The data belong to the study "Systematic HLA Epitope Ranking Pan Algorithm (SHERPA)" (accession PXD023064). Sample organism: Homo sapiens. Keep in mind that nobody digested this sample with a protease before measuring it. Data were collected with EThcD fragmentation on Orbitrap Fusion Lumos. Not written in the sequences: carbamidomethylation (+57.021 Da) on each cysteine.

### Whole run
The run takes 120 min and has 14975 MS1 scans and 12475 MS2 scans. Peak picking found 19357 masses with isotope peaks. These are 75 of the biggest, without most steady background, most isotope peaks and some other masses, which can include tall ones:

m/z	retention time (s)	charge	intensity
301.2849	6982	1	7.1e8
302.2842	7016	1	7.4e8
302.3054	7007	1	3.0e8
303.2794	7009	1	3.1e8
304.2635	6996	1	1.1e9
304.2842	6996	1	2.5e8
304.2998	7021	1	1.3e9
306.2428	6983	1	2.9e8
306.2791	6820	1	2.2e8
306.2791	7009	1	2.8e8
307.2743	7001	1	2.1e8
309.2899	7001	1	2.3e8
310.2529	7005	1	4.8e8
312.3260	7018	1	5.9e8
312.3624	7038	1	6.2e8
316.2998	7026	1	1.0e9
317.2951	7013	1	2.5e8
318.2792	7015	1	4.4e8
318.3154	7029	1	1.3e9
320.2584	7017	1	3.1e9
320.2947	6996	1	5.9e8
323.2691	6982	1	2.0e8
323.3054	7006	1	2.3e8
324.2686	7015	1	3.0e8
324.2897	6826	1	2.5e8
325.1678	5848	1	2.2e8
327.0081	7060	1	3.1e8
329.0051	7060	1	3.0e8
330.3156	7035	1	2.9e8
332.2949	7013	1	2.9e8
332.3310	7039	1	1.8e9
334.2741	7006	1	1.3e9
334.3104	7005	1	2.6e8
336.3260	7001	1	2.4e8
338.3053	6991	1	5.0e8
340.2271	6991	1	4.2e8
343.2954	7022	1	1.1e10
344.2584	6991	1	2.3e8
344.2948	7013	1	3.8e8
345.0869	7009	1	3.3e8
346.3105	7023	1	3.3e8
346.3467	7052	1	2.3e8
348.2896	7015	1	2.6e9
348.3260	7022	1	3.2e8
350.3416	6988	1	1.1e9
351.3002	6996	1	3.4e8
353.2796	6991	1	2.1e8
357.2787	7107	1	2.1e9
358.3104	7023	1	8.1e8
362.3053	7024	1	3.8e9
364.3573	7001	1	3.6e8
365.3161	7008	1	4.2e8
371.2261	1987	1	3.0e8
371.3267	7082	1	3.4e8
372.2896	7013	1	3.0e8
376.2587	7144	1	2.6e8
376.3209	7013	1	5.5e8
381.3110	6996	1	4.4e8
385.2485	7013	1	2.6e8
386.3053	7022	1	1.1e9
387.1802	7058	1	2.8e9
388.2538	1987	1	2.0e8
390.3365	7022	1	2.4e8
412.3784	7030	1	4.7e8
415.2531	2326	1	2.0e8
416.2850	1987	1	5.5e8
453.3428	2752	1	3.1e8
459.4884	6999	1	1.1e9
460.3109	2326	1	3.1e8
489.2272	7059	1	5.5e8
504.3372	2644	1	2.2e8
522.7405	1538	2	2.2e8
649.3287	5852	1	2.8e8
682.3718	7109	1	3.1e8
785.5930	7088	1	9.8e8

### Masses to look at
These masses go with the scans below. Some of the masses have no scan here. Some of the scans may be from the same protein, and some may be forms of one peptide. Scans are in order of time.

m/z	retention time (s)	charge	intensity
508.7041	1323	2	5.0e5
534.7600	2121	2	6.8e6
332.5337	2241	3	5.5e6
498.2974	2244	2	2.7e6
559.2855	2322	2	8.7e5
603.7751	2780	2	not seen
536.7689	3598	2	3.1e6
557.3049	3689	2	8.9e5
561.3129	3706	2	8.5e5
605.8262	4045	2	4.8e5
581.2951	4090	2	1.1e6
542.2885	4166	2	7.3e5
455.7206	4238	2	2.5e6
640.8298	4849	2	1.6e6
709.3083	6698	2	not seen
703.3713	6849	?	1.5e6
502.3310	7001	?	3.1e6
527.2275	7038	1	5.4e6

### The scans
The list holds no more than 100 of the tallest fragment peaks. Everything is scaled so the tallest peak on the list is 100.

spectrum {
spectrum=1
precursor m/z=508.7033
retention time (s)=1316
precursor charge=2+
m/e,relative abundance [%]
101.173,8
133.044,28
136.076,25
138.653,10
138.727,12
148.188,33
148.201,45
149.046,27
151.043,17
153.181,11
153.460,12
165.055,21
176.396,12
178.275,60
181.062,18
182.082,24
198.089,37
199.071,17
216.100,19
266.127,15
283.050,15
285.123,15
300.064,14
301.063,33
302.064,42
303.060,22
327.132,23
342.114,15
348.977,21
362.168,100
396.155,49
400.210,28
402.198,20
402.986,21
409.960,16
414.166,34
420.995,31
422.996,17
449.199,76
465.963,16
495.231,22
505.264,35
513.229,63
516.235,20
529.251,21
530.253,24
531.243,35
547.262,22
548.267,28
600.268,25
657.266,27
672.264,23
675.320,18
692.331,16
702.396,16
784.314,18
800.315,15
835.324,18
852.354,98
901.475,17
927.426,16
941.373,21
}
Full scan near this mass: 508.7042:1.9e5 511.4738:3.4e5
Assignments:
182.082: y1
342.114: y2
672.264: y6
800.315: y7
784.314: z7
531.243: b5
835.324: b8
362.168: c3
449.199: c4
548.267: c5
692.331: c7
852.354: c8
199.071: b2-H2O
327.132: b3-H2O
414.166: b4-H2O
513.229: b5-H2O
600.268: b6-H2O
547.262: c5-H
402.198: int(SQSV)
133.044: imm(C(cam))
136.076: imm(Y)
Possible peptides:
* ESQSVSGCY	very high
Source protein: Heterogeneous nuclear ribonucleoprotein F (HNRNPF, P52597)

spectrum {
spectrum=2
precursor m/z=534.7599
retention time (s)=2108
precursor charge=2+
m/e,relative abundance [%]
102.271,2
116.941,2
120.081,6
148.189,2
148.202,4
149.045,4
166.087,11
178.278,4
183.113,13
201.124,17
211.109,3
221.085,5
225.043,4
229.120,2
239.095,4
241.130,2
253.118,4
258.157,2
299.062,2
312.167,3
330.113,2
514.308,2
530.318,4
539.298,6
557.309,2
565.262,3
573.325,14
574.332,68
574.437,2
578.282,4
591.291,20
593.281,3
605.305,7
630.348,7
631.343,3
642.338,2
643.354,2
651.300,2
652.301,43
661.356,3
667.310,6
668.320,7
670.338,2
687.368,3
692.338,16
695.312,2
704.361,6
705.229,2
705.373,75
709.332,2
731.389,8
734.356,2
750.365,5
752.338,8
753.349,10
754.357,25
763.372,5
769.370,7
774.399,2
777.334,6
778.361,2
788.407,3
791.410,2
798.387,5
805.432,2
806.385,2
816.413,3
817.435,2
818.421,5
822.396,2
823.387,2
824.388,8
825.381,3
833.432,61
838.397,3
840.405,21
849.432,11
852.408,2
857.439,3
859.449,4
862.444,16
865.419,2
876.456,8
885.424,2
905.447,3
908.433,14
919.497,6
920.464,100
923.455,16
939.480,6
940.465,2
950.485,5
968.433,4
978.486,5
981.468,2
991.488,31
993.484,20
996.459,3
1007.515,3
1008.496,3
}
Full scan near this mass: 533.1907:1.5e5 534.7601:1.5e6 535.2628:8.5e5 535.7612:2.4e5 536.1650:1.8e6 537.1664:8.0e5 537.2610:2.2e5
Assignments:
166.087: y1
253.118: y2
668.320: y5
769.370: y6
840.405: y7
939.480: y8
652.301: z5
753.349: z6
824.388: z7
923.455: z8
229.120: b2
557.309: b5
816.413: b7
574.332: c5
705.373: c6
833.432: c7
920.464: c8
752.338: y6-NH3
822.396: y7-H2O
754.357: z6+H
211.109: b2-H2O
539.298: b5-H2O
670.338: b6-H2O
885.424: b8-H2O
573.325: c5-H
704.361: c6-H
201.124: a2
788.407: a7
258.157: int(TR)
120.081: imm(F)
Possible peptides:
* EVATRMQSF	very high
Source protein: D-3-phosphoglycerate dehydrogenase (PHGDH, O43175)

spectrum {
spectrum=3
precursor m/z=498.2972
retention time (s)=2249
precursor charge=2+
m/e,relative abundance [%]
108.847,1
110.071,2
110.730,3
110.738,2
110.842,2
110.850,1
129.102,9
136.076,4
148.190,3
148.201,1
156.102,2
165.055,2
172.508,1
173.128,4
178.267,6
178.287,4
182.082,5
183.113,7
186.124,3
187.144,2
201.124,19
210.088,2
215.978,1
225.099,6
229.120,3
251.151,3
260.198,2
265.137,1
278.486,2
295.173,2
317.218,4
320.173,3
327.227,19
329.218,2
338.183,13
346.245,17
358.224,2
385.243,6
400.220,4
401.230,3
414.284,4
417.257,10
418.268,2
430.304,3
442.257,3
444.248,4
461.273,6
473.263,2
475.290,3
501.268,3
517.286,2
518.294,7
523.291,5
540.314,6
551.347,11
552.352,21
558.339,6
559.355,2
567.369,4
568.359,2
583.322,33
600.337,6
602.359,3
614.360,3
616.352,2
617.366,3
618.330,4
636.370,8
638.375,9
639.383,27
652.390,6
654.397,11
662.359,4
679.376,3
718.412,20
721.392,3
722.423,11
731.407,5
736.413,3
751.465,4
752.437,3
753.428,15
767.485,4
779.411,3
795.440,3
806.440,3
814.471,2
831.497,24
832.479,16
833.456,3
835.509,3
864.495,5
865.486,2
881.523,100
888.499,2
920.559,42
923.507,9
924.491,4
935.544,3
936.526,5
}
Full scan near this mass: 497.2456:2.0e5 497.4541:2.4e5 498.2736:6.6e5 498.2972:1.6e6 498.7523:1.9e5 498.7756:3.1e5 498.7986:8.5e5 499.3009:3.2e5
Assignments:
260.198: y2
317.218: y3
430.304: y4
567.369: y5
654.397: y6
767.485: y7
414.284: z4
551.347: z5
638.375: z6
751.465: z7
229.120: b2
679.376: b6
736.413: b7
864.495: b8
583.322: c5
753.428: c7
881.523: c8
636.370: y6-H2O
552.352: z5+H
639.383: z6+H
358.224: c3-H
201.124: a2
320.173: int(ISH-H2O)
338.183: int(ISH)
110.071: imm(H)
Possible peptides:
* EVISHIGKL	very high
Source protein: Syntaxin-18 (STX18, Q9P2W9)
Another precursor seems to contribute: TVKDGVTLY [z=2] - y1 182.082, b3 329.218, b4 444.248, b5 501.268, b6 600.337, b8 814.471

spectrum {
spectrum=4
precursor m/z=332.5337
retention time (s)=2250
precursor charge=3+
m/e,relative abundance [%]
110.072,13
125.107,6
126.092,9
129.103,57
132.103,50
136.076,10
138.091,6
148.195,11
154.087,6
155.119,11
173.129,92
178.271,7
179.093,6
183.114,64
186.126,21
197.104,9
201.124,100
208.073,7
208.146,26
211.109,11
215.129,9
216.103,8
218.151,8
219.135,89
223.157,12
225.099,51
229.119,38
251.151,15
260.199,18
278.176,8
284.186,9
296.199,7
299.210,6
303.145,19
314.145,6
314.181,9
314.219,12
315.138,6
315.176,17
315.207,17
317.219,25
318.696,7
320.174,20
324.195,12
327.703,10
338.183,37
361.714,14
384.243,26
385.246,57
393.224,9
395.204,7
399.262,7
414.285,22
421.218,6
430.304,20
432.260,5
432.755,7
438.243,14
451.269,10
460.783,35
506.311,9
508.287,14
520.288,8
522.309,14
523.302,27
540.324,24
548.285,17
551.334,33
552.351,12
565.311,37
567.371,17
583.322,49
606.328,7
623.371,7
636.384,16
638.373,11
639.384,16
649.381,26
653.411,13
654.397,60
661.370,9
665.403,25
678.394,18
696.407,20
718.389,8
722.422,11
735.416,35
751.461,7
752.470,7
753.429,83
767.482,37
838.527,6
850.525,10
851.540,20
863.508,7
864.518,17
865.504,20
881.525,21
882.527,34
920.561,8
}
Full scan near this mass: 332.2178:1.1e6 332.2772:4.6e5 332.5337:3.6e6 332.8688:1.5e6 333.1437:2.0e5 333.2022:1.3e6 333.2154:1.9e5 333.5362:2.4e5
The same neutral mass as scan 3, in a different charge state and at about the same time. Shared peaks include that scan's y3, y4, y5, y6, y7, z4, z6 and z7.
Assignments:
132.103: y1
260.199: y2
317.219: y3
430.304: y4
567.371: y5
284.186: y5²⁺
654.397: y6
327.703: y6²⁺
767.482: y7
384.243: y7²⁺
414.285: z4
638.373: z6
751.461: z7
850.525: z8
229.119: b2
432.755: b8²⁺
583.322: c5
696.407: c6
753.429: c7
881.525: c8
299.210: y3-H2O
636.384: y6-H2O
318.696: y6-H2O²⁺
552.351: z5+H
639.384: z6+H
752.470: z7+H
851.540: z8+H
211.109: b2-H2O
324.195: b3-H2O
548.285: b5-H2O
661.370: b6-H2O
718.389: b7-H2O
201.124: a2
320.174: int(ISH-H2O)
338.183: int(ISH)
395.204: int(SHIG)
451.269: int(ISHI)
110.072: imm(H)
Possible peptides:
* EVISHIGKL	very high
Source protein: Syntaxin-18 (STX18, Q9P2W9)

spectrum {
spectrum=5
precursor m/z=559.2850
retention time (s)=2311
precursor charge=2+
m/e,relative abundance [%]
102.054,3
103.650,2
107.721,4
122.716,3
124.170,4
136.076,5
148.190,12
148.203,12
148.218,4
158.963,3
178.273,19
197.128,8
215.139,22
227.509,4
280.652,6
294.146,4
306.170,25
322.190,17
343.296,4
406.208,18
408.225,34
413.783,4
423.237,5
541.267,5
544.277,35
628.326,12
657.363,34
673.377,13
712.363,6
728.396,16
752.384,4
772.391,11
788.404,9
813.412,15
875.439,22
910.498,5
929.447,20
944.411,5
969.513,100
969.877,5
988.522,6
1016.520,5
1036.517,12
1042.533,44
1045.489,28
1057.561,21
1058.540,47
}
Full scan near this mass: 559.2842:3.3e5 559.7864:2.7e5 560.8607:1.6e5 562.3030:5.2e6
Assignments:
322.190: y2
423.237: y3
280.652: y4²⁺
673.377: y5
788.404: y6
875.439: y7
988.522: y8
306.170: z2
544.277: z4
657.363: z5
772.391: z6
712.363: c6
813.412: c7
969.513: c8
406.208: y3-NH3
408.225: z3+H
102.054: a1
215.139: a2
Possible peptides:
* ELSDIHTRF	very high
Source protein: Rho guanine nucleotide exchange factor 2 (ARHGEF2, Q92974)

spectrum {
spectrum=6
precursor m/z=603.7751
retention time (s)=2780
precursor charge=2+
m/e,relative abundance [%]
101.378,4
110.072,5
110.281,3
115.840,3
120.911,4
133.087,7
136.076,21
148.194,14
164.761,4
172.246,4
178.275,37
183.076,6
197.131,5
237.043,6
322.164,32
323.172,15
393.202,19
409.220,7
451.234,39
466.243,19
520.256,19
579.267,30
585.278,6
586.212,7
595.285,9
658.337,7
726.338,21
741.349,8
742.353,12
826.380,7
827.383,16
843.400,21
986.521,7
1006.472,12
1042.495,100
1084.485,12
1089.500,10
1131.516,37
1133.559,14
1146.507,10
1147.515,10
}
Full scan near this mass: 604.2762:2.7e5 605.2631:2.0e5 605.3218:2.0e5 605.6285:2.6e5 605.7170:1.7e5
Assignments:
409.220: y3
466.243: y4
595.285: y5
742.353: y6
843.400: y7
1006.472: y8
322.164: z2
393.202: z3
579.267: z5
726.338: z6
827.383: z7
1042.495: c9
826.380: y7-NH3
323.172: z2+H
451.234: z4+H
183.076: b2-H2O
136.076: imm(Y)
Possible peptides:
* EAYTFEGARY	very high
Source protein: Pleckstrin homology domain-containing family A member 5 (PLEKHA5, Q9HAU0)

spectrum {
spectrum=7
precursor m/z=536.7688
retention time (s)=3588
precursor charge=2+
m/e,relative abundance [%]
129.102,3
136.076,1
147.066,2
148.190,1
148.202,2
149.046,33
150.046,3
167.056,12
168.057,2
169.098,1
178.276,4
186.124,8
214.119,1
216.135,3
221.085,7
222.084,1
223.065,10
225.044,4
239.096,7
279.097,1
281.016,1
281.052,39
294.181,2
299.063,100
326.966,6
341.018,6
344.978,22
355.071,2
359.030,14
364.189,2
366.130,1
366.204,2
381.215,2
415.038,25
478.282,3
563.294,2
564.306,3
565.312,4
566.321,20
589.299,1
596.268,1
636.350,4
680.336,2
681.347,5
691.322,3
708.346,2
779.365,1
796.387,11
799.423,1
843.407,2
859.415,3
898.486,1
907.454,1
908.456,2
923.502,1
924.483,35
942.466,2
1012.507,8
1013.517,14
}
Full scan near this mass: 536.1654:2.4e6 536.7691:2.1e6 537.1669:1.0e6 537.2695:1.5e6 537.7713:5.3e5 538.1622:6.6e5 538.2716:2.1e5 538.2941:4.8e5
Assignments:
294.181: y2
381.215: y3
859.415: y7
478.282: z4
565.312: z5
680.336: z6
843.407: z7
942.466: z8
214.119: b2
779.365: b7
907.454: b8
596.268: c5
796.387: c7
924.483: c8
364.189: y3-NH3
564.306: y5-NH3
366.204: z3+H
566.321: z5+H
681.347: z6+H
708.346: c6-H
186.124: a2
136.076: imm(Y)
Possible peptides:
* NVYDSISKF	very high
Source protein: Plasma membrane calcium-transporting ATPase 3 (ATP2B3, Q16720) (or a close relative)

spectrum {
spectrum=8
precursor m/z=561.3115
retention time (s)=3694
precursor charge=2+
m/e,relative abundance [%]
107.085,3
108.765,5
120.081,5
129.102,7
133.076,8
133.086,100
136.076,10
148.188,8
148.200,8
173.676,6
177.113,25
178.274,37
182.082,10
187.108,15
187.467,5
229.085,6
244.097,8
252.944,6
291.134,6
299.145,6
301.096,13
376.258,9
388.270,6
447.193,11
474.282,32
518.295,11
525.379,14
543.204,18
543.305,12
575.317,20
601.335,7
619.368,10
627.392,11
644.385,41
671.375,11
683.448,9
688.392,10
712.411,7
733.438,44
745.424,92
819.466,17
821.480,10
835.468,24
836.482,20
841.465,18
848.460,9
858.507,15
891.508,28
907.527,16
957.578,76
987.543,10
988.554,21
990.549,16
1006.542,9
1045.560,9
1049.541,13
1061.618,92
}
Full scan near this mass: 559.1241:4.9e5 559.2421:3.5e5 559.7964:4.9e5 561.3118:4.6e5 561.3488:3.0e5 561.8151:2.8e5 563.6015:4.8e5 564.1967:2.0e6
Assignments:
182.082: y1
836.482: y8
907.527: y9
733.438: z7
891.508: z9
671.375: b7
518.295: c5
575.317: c6
745.424: c8
858.507: c9
957.578: c10
819.466: y8-NH3
821.480: z8+H
187.108: a2
136.076: imm(Y)
Possible peptides:
* DVASKGLGLVY	very high
Source protein: Proteasome adapter and scaffold protein ECM29 (ECPAS, Q5VYK3)

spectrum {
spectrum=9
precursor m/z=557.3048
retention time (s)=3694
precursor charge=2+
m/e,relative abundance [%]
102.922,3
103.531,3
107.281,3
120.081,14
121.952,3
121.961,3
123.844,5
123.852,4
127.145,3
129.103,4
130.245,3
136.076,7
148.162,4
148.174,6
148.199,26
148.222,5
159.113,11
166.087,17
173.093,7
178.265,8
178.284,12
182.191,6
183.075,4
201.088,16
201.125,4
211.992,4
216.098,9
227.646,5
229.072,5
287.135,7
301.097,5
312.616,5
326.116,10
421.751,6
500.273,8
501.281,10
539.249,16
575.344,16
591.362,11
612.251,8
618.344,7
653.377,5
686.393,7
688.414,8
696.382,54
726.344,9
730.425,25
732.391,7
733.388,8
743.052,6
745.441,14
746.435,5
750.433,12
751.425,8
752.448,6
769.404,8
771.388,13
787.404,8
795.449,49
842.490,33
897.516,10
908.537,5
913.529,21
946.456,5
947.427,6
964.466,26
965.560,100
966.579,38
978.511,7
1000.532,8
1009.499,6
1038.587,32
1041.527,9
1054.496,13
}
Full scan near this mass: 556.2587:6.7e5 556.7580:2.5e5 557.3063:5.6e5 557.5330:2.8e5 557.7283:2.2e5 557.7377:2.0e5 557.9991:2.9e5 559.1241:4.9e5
Assignments:
166.087: y1
591.362: y5
688.414: y6
745.441: y7
842.490: y8
421.751: y8²⁺
913.529: y9
575.344: z5
897.516: z9
201.088: b2
696.382: c7
795.449: c8
908.537: c9
965.560: c10
730.425: z7+H
183.075: b2-H2O
173.093: a2
120.081: imm(F)
Possible peptides:
* EAAPGPRVLGF	very high
Source protein: Metal transporter CNNM3 (CNNM3, Q8NE01)

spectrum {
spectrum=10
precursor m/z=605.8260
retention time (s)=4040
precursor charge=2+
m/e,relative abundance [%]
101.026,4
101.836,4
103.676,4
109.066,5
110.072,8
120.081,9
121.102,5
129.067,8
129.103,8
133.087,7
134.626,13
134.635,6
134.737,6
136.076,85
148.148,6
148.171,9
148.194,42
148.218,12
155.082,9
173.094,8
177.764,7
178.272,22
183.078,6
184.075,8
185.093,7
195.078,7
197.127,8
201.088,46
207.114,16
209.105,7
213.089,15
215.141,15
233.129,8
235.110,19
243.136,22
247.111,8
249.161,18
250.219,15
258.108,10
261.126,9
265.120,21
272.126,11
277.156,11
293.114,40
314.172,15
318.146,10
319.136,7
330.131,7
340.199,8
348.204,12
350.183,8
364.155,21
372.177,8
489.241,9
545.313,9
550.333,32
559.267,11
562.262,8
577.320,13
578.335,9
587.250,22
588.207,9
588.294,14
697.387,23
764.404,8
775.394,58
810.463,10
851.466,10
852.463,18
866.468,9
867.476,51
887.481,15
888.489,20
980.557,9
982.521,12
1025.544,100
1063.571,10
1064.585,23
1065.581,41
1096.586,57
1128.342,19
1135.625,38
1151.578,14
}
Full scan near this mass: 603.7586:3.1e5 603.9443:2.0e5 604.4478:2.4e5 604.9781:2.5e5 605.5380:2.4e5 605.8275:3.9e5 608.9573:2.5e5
Assignments:
340.199: y3
550.333: y5
810.463: y7
867.476: y8
980.557: y9
697.387: z6
851.466: z8
1065.581: z10
775.394: c7
888.489: c8
1025.544: c9
1096.586: c10
852.463: z8+H
213.089: b2-H2O
887.481: c8-H
318.146: int(GPY)
348.204: int(PLH)
110.072: imm(H)
136.076: imm(Y)
Possible peptides:
* ETIGPYPLHAL	very high
Source protein: TPR and ankyrin repeat-containing protein 1 (TRANK1, O15050)

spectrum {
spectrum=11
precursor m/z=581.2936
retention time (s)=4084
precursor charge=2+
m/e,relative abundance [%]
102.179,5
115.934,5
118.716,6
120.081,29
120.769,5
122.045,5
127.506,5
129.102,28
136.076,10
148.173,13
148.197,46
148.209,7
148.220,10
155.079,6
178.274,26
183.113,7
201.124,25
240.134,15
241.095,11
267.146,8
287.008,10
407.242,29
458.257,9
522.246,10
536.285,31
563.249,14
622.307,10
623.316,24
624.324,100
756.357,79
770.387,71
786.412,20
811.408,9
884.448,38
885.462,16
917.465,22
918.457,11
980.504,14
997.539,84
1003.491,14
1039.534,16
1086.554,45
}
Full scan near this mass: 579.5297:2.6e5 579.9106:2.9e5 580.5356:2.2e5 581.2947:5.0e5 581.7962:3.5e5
Assignments:
786.412: y6
407.242: z3
536.285: z4
623.316: z5
770.387: z6
917.465: z7
980.504: b8
756.357: c6
884.448: c7
997.539: c8
622.307: y5-NH3
624.324: z5+H
918.457: z7+H
201.124: a2
120.081: imm(F)
136.076: imm(Y)
Possible peptides:
* EVFFSEKIY	very high
Source protein: Proteasome subunit alpha type-4 (PSMA4, P25789)

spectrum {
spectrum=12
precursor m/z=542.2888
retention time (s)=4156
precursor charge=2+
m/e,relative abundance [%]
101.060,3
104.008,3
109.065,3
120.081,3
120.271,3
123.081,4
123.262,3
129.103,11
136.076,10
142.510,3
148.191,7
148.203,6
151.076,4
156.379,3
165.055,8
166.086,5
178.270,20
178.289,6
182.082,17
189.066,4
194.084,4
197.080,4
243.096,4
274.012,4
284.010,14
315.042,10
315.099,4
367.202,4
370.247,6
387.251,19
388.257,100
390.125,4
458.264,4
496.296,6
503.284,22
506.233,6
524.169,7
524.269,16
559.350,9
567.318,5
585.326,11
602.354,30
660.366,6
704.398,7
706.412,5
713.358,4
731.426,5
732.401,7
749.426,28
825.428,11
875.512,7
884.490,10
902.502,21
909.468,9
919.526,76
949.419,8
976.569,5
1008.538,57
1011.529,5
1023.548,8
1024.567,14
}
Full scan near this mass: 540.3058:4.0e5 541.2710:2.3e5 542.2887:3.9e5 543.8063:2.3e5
Assignments:
182.082: y1
713.358: y6
825.428: z7
585.326: b5
732.401: b6
902.502: b8
388.257: c3
503.284: c4
602.354: c5
749.426: c6
919.526: c8
567.318: b5-H2O
884.490: b8-H2O
387.251: c3-H
704.398: a6
120.081: imm(F)
136.076: imm(Y)
Possible peptides:
* EIKDVFAVY	very high
Source protein: DNA-directed RNA polymerase I subunit RPA1 (POLR1A, O95602)

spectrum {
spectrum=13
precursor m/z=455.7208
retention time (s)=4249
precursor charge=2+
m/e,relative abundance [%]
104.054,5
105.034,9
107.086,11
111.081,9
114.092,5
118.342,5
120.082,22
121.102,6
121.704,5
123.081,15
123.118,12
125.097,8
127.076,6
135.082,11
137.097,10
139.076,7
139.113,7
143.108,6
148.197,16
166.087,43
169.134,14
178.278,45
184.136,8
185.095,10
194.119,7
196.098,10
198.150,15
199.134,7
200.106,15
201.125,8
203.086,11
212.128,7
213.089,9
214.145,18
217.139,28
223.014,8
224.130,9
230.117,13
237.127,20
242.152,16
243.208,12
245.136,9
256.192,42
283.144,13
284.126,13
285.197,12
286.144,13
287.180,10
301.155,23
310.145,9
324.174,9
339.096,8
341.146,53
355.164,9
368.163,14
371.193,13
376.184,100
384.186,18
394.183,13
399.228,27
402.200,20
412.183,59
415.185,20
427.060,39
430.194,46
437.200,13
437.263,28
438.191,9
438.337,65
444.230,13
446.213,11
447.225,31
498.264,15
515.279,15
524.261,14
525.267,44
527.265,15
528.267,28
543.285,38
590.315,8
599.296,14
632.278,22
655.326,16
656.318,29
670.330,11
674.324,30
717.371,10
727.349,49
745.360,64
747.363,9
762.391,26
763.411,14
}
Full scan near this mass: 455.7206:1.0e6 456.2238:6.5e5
Assignments:
166.087: y1
237.127: y2
368.163: y3
430.194: b5
543.285: b6
674.324: b7
745.360: b8
376.184: c4
447.225: c5
762.391: c8
213.089: b2-H2O
284.126: b3-H2O
341.146: b4-H2O
412.183: b5-H2O
525.267: b6-H2O
656.318: b7-H2O
727.349: b8-H2O
446.213: c5-H
402.200: a5
717.371: a8
200.106: int(AGA)
230.117: int(TAG)
242.152: int(GAI)
301.155: int(TAGA)
104.054: imm(M)
120.082: imm(F)
Possible peptides:
* ETAGAIMAF	very high
Source protein: Equilibrative nucleoside transporter 1 (SLC29A1, Q99808)

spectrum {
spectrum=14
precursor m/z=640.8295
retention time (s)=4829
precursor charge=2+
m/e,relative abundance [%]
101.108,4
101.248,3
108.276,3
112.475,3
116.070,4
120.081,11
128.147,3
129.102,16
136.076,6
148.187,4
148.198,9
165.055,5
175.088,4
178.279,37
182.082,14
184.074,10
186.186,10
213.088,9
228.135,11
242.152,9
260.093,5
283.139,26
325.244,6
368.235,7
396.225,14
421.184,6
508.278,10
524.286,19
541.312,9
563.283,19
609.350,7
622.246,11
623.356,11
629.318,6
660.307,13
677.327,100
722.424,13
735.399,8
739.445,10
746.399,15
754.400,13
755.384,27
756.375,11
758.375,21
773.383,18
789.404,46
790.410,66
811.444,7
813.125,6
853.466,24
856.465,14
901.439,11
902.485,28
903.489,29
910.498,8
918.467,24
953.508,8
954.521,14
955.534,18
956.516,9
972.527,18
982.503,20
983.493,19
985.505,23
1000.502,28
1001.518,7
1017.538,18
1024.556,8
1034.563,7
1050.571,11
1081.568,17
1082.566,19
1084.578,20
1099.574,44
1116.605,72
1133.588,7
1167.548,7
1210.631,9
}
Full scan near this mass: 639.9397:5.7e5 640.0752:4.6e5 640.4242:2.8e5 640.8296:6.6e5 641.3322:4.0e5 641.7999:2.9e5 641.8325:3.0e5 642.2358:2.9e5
Assignments:
182.082: y1
508.278: y4
735.399: y6
903.489: y8
1050.571: y9
1034.563: z9
660.307: b6
773.383: b7
901.439: b8
1000.502: b9
1099.574: b10
563.283: c5
677.327: c6
790.410: c7
918.467: c8
1017.538: c9
1116.605: c10
789.404: y7-NH3
1133.588: y10-H2O
213.088: b2-H2O
755.384: b7-H2O
982.503: b9-H2O
983.493: b9-NH3
1081.568: b10-H2O
1082.566: b10-NH3
228.135: int(NI)
242.152: int(IQ)
283.139: int(PAN)
396.225: int(PANI)
524.286: int(PANIQ)
623.356: int(PANIQV)
120.081: imm(F)
136.076: imm(Y)
Possible peptides:
* ETFPANIQVVY	very high
Source protein: Proteasome adapter and scaffold protein ECM29 (ECPAS, Q5VYK3)

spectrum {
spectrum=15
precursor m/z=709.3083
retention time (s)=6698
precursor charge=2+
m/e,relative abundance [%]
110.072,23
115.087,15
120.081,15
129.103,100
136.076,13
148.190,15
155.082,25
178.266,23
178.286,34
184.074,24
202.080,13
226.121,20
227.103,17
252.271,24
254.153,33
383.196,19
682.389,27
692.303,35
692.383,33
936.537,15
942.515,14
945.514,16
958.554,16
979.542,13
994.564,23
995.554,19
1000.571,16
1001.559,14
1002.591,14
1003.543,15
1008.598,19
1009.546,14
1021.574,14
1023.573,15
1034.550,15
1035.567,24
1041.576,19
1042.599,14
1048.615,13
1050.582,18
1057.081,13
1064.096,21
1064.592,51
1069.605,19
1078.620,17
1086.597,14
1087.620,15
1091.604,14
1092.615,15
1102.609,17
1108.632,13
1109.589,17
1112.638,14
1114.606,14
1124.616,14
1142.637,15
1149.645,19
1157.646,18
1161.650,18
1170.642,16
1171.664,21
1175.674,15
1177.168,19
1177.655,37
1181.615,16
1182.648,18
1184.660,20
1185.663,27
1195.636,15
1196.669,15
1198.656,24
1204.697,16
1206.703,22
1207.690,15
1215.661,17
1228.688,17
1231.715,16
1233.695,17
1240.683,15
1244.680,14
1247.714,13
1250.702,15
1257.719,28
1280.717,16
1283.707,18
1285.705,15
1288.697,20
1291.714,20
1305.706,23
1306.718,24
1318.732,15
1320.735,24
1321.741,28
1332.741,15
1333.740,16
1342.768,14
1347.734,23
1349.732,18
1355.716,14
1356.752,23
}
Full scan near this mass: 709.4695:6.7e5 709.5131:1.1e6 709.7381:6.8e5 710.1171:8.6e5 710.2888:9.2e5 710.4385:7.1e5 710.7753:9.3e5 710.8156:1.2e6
Assignments: none made
Possible peptides: no confident match

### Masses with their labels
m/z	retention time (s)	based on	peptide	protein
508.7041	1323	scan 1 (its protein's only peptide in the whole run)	ESQSVSGCY	HNRNPF (rests on one peptide)
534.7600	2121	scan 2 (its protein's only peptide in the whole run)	EVATRMQSF	PHGDH (rests on one peptide)
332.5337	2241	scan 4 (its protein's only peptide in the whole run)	EVISHIGKL	STX18 (rests on one peptide)
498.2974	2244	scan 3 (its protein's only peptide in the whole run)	EVISHIGKL	STX18 (rests on one peptide)
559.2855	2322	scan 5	ELSDIHTRF	ARHGEF2
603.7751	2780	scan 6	EAYTFEGARY	PLEKHA5
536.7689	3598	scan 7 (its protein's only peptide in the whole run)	NVYDSISKF	ATP2B3 (or a close relative) (rests on one peptide)
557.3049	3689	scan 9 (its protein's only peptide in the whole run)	EAAPGPRVLGF	CNNM3 (rests on one peptide)
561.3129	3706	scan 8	DVASKGLGLVY	ECPAS
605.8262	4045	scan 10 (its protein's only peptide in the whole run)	ETIGPYPLHAL	TRANK1 (rests on one peptide)
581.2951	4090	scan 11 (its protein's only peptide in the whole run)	EVFFSEKIY	PSMA4 (rests on one peptide)
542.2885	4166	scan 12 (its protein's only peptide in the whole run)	EIKDVFAVY	POLR1A (rests on one peptide)
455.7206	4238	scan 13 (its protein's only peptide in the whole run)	ETAGAIMAF	SLC29A1 (rests on one peptide)
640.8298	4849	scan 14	ETFPANIQVVY	ECPAS
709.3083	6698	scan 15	unassigned	-
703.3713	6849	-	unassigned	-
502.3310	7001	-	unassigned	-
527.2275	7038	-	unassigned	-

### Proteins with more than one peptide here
- Scans 8 and 14: 2 peptides of Proteasome adapter and scaffold protein ECM29 (ECPAS, Q5VYK3). These scans cover residues 349-359 and 1003-1013 of its 1845 residues.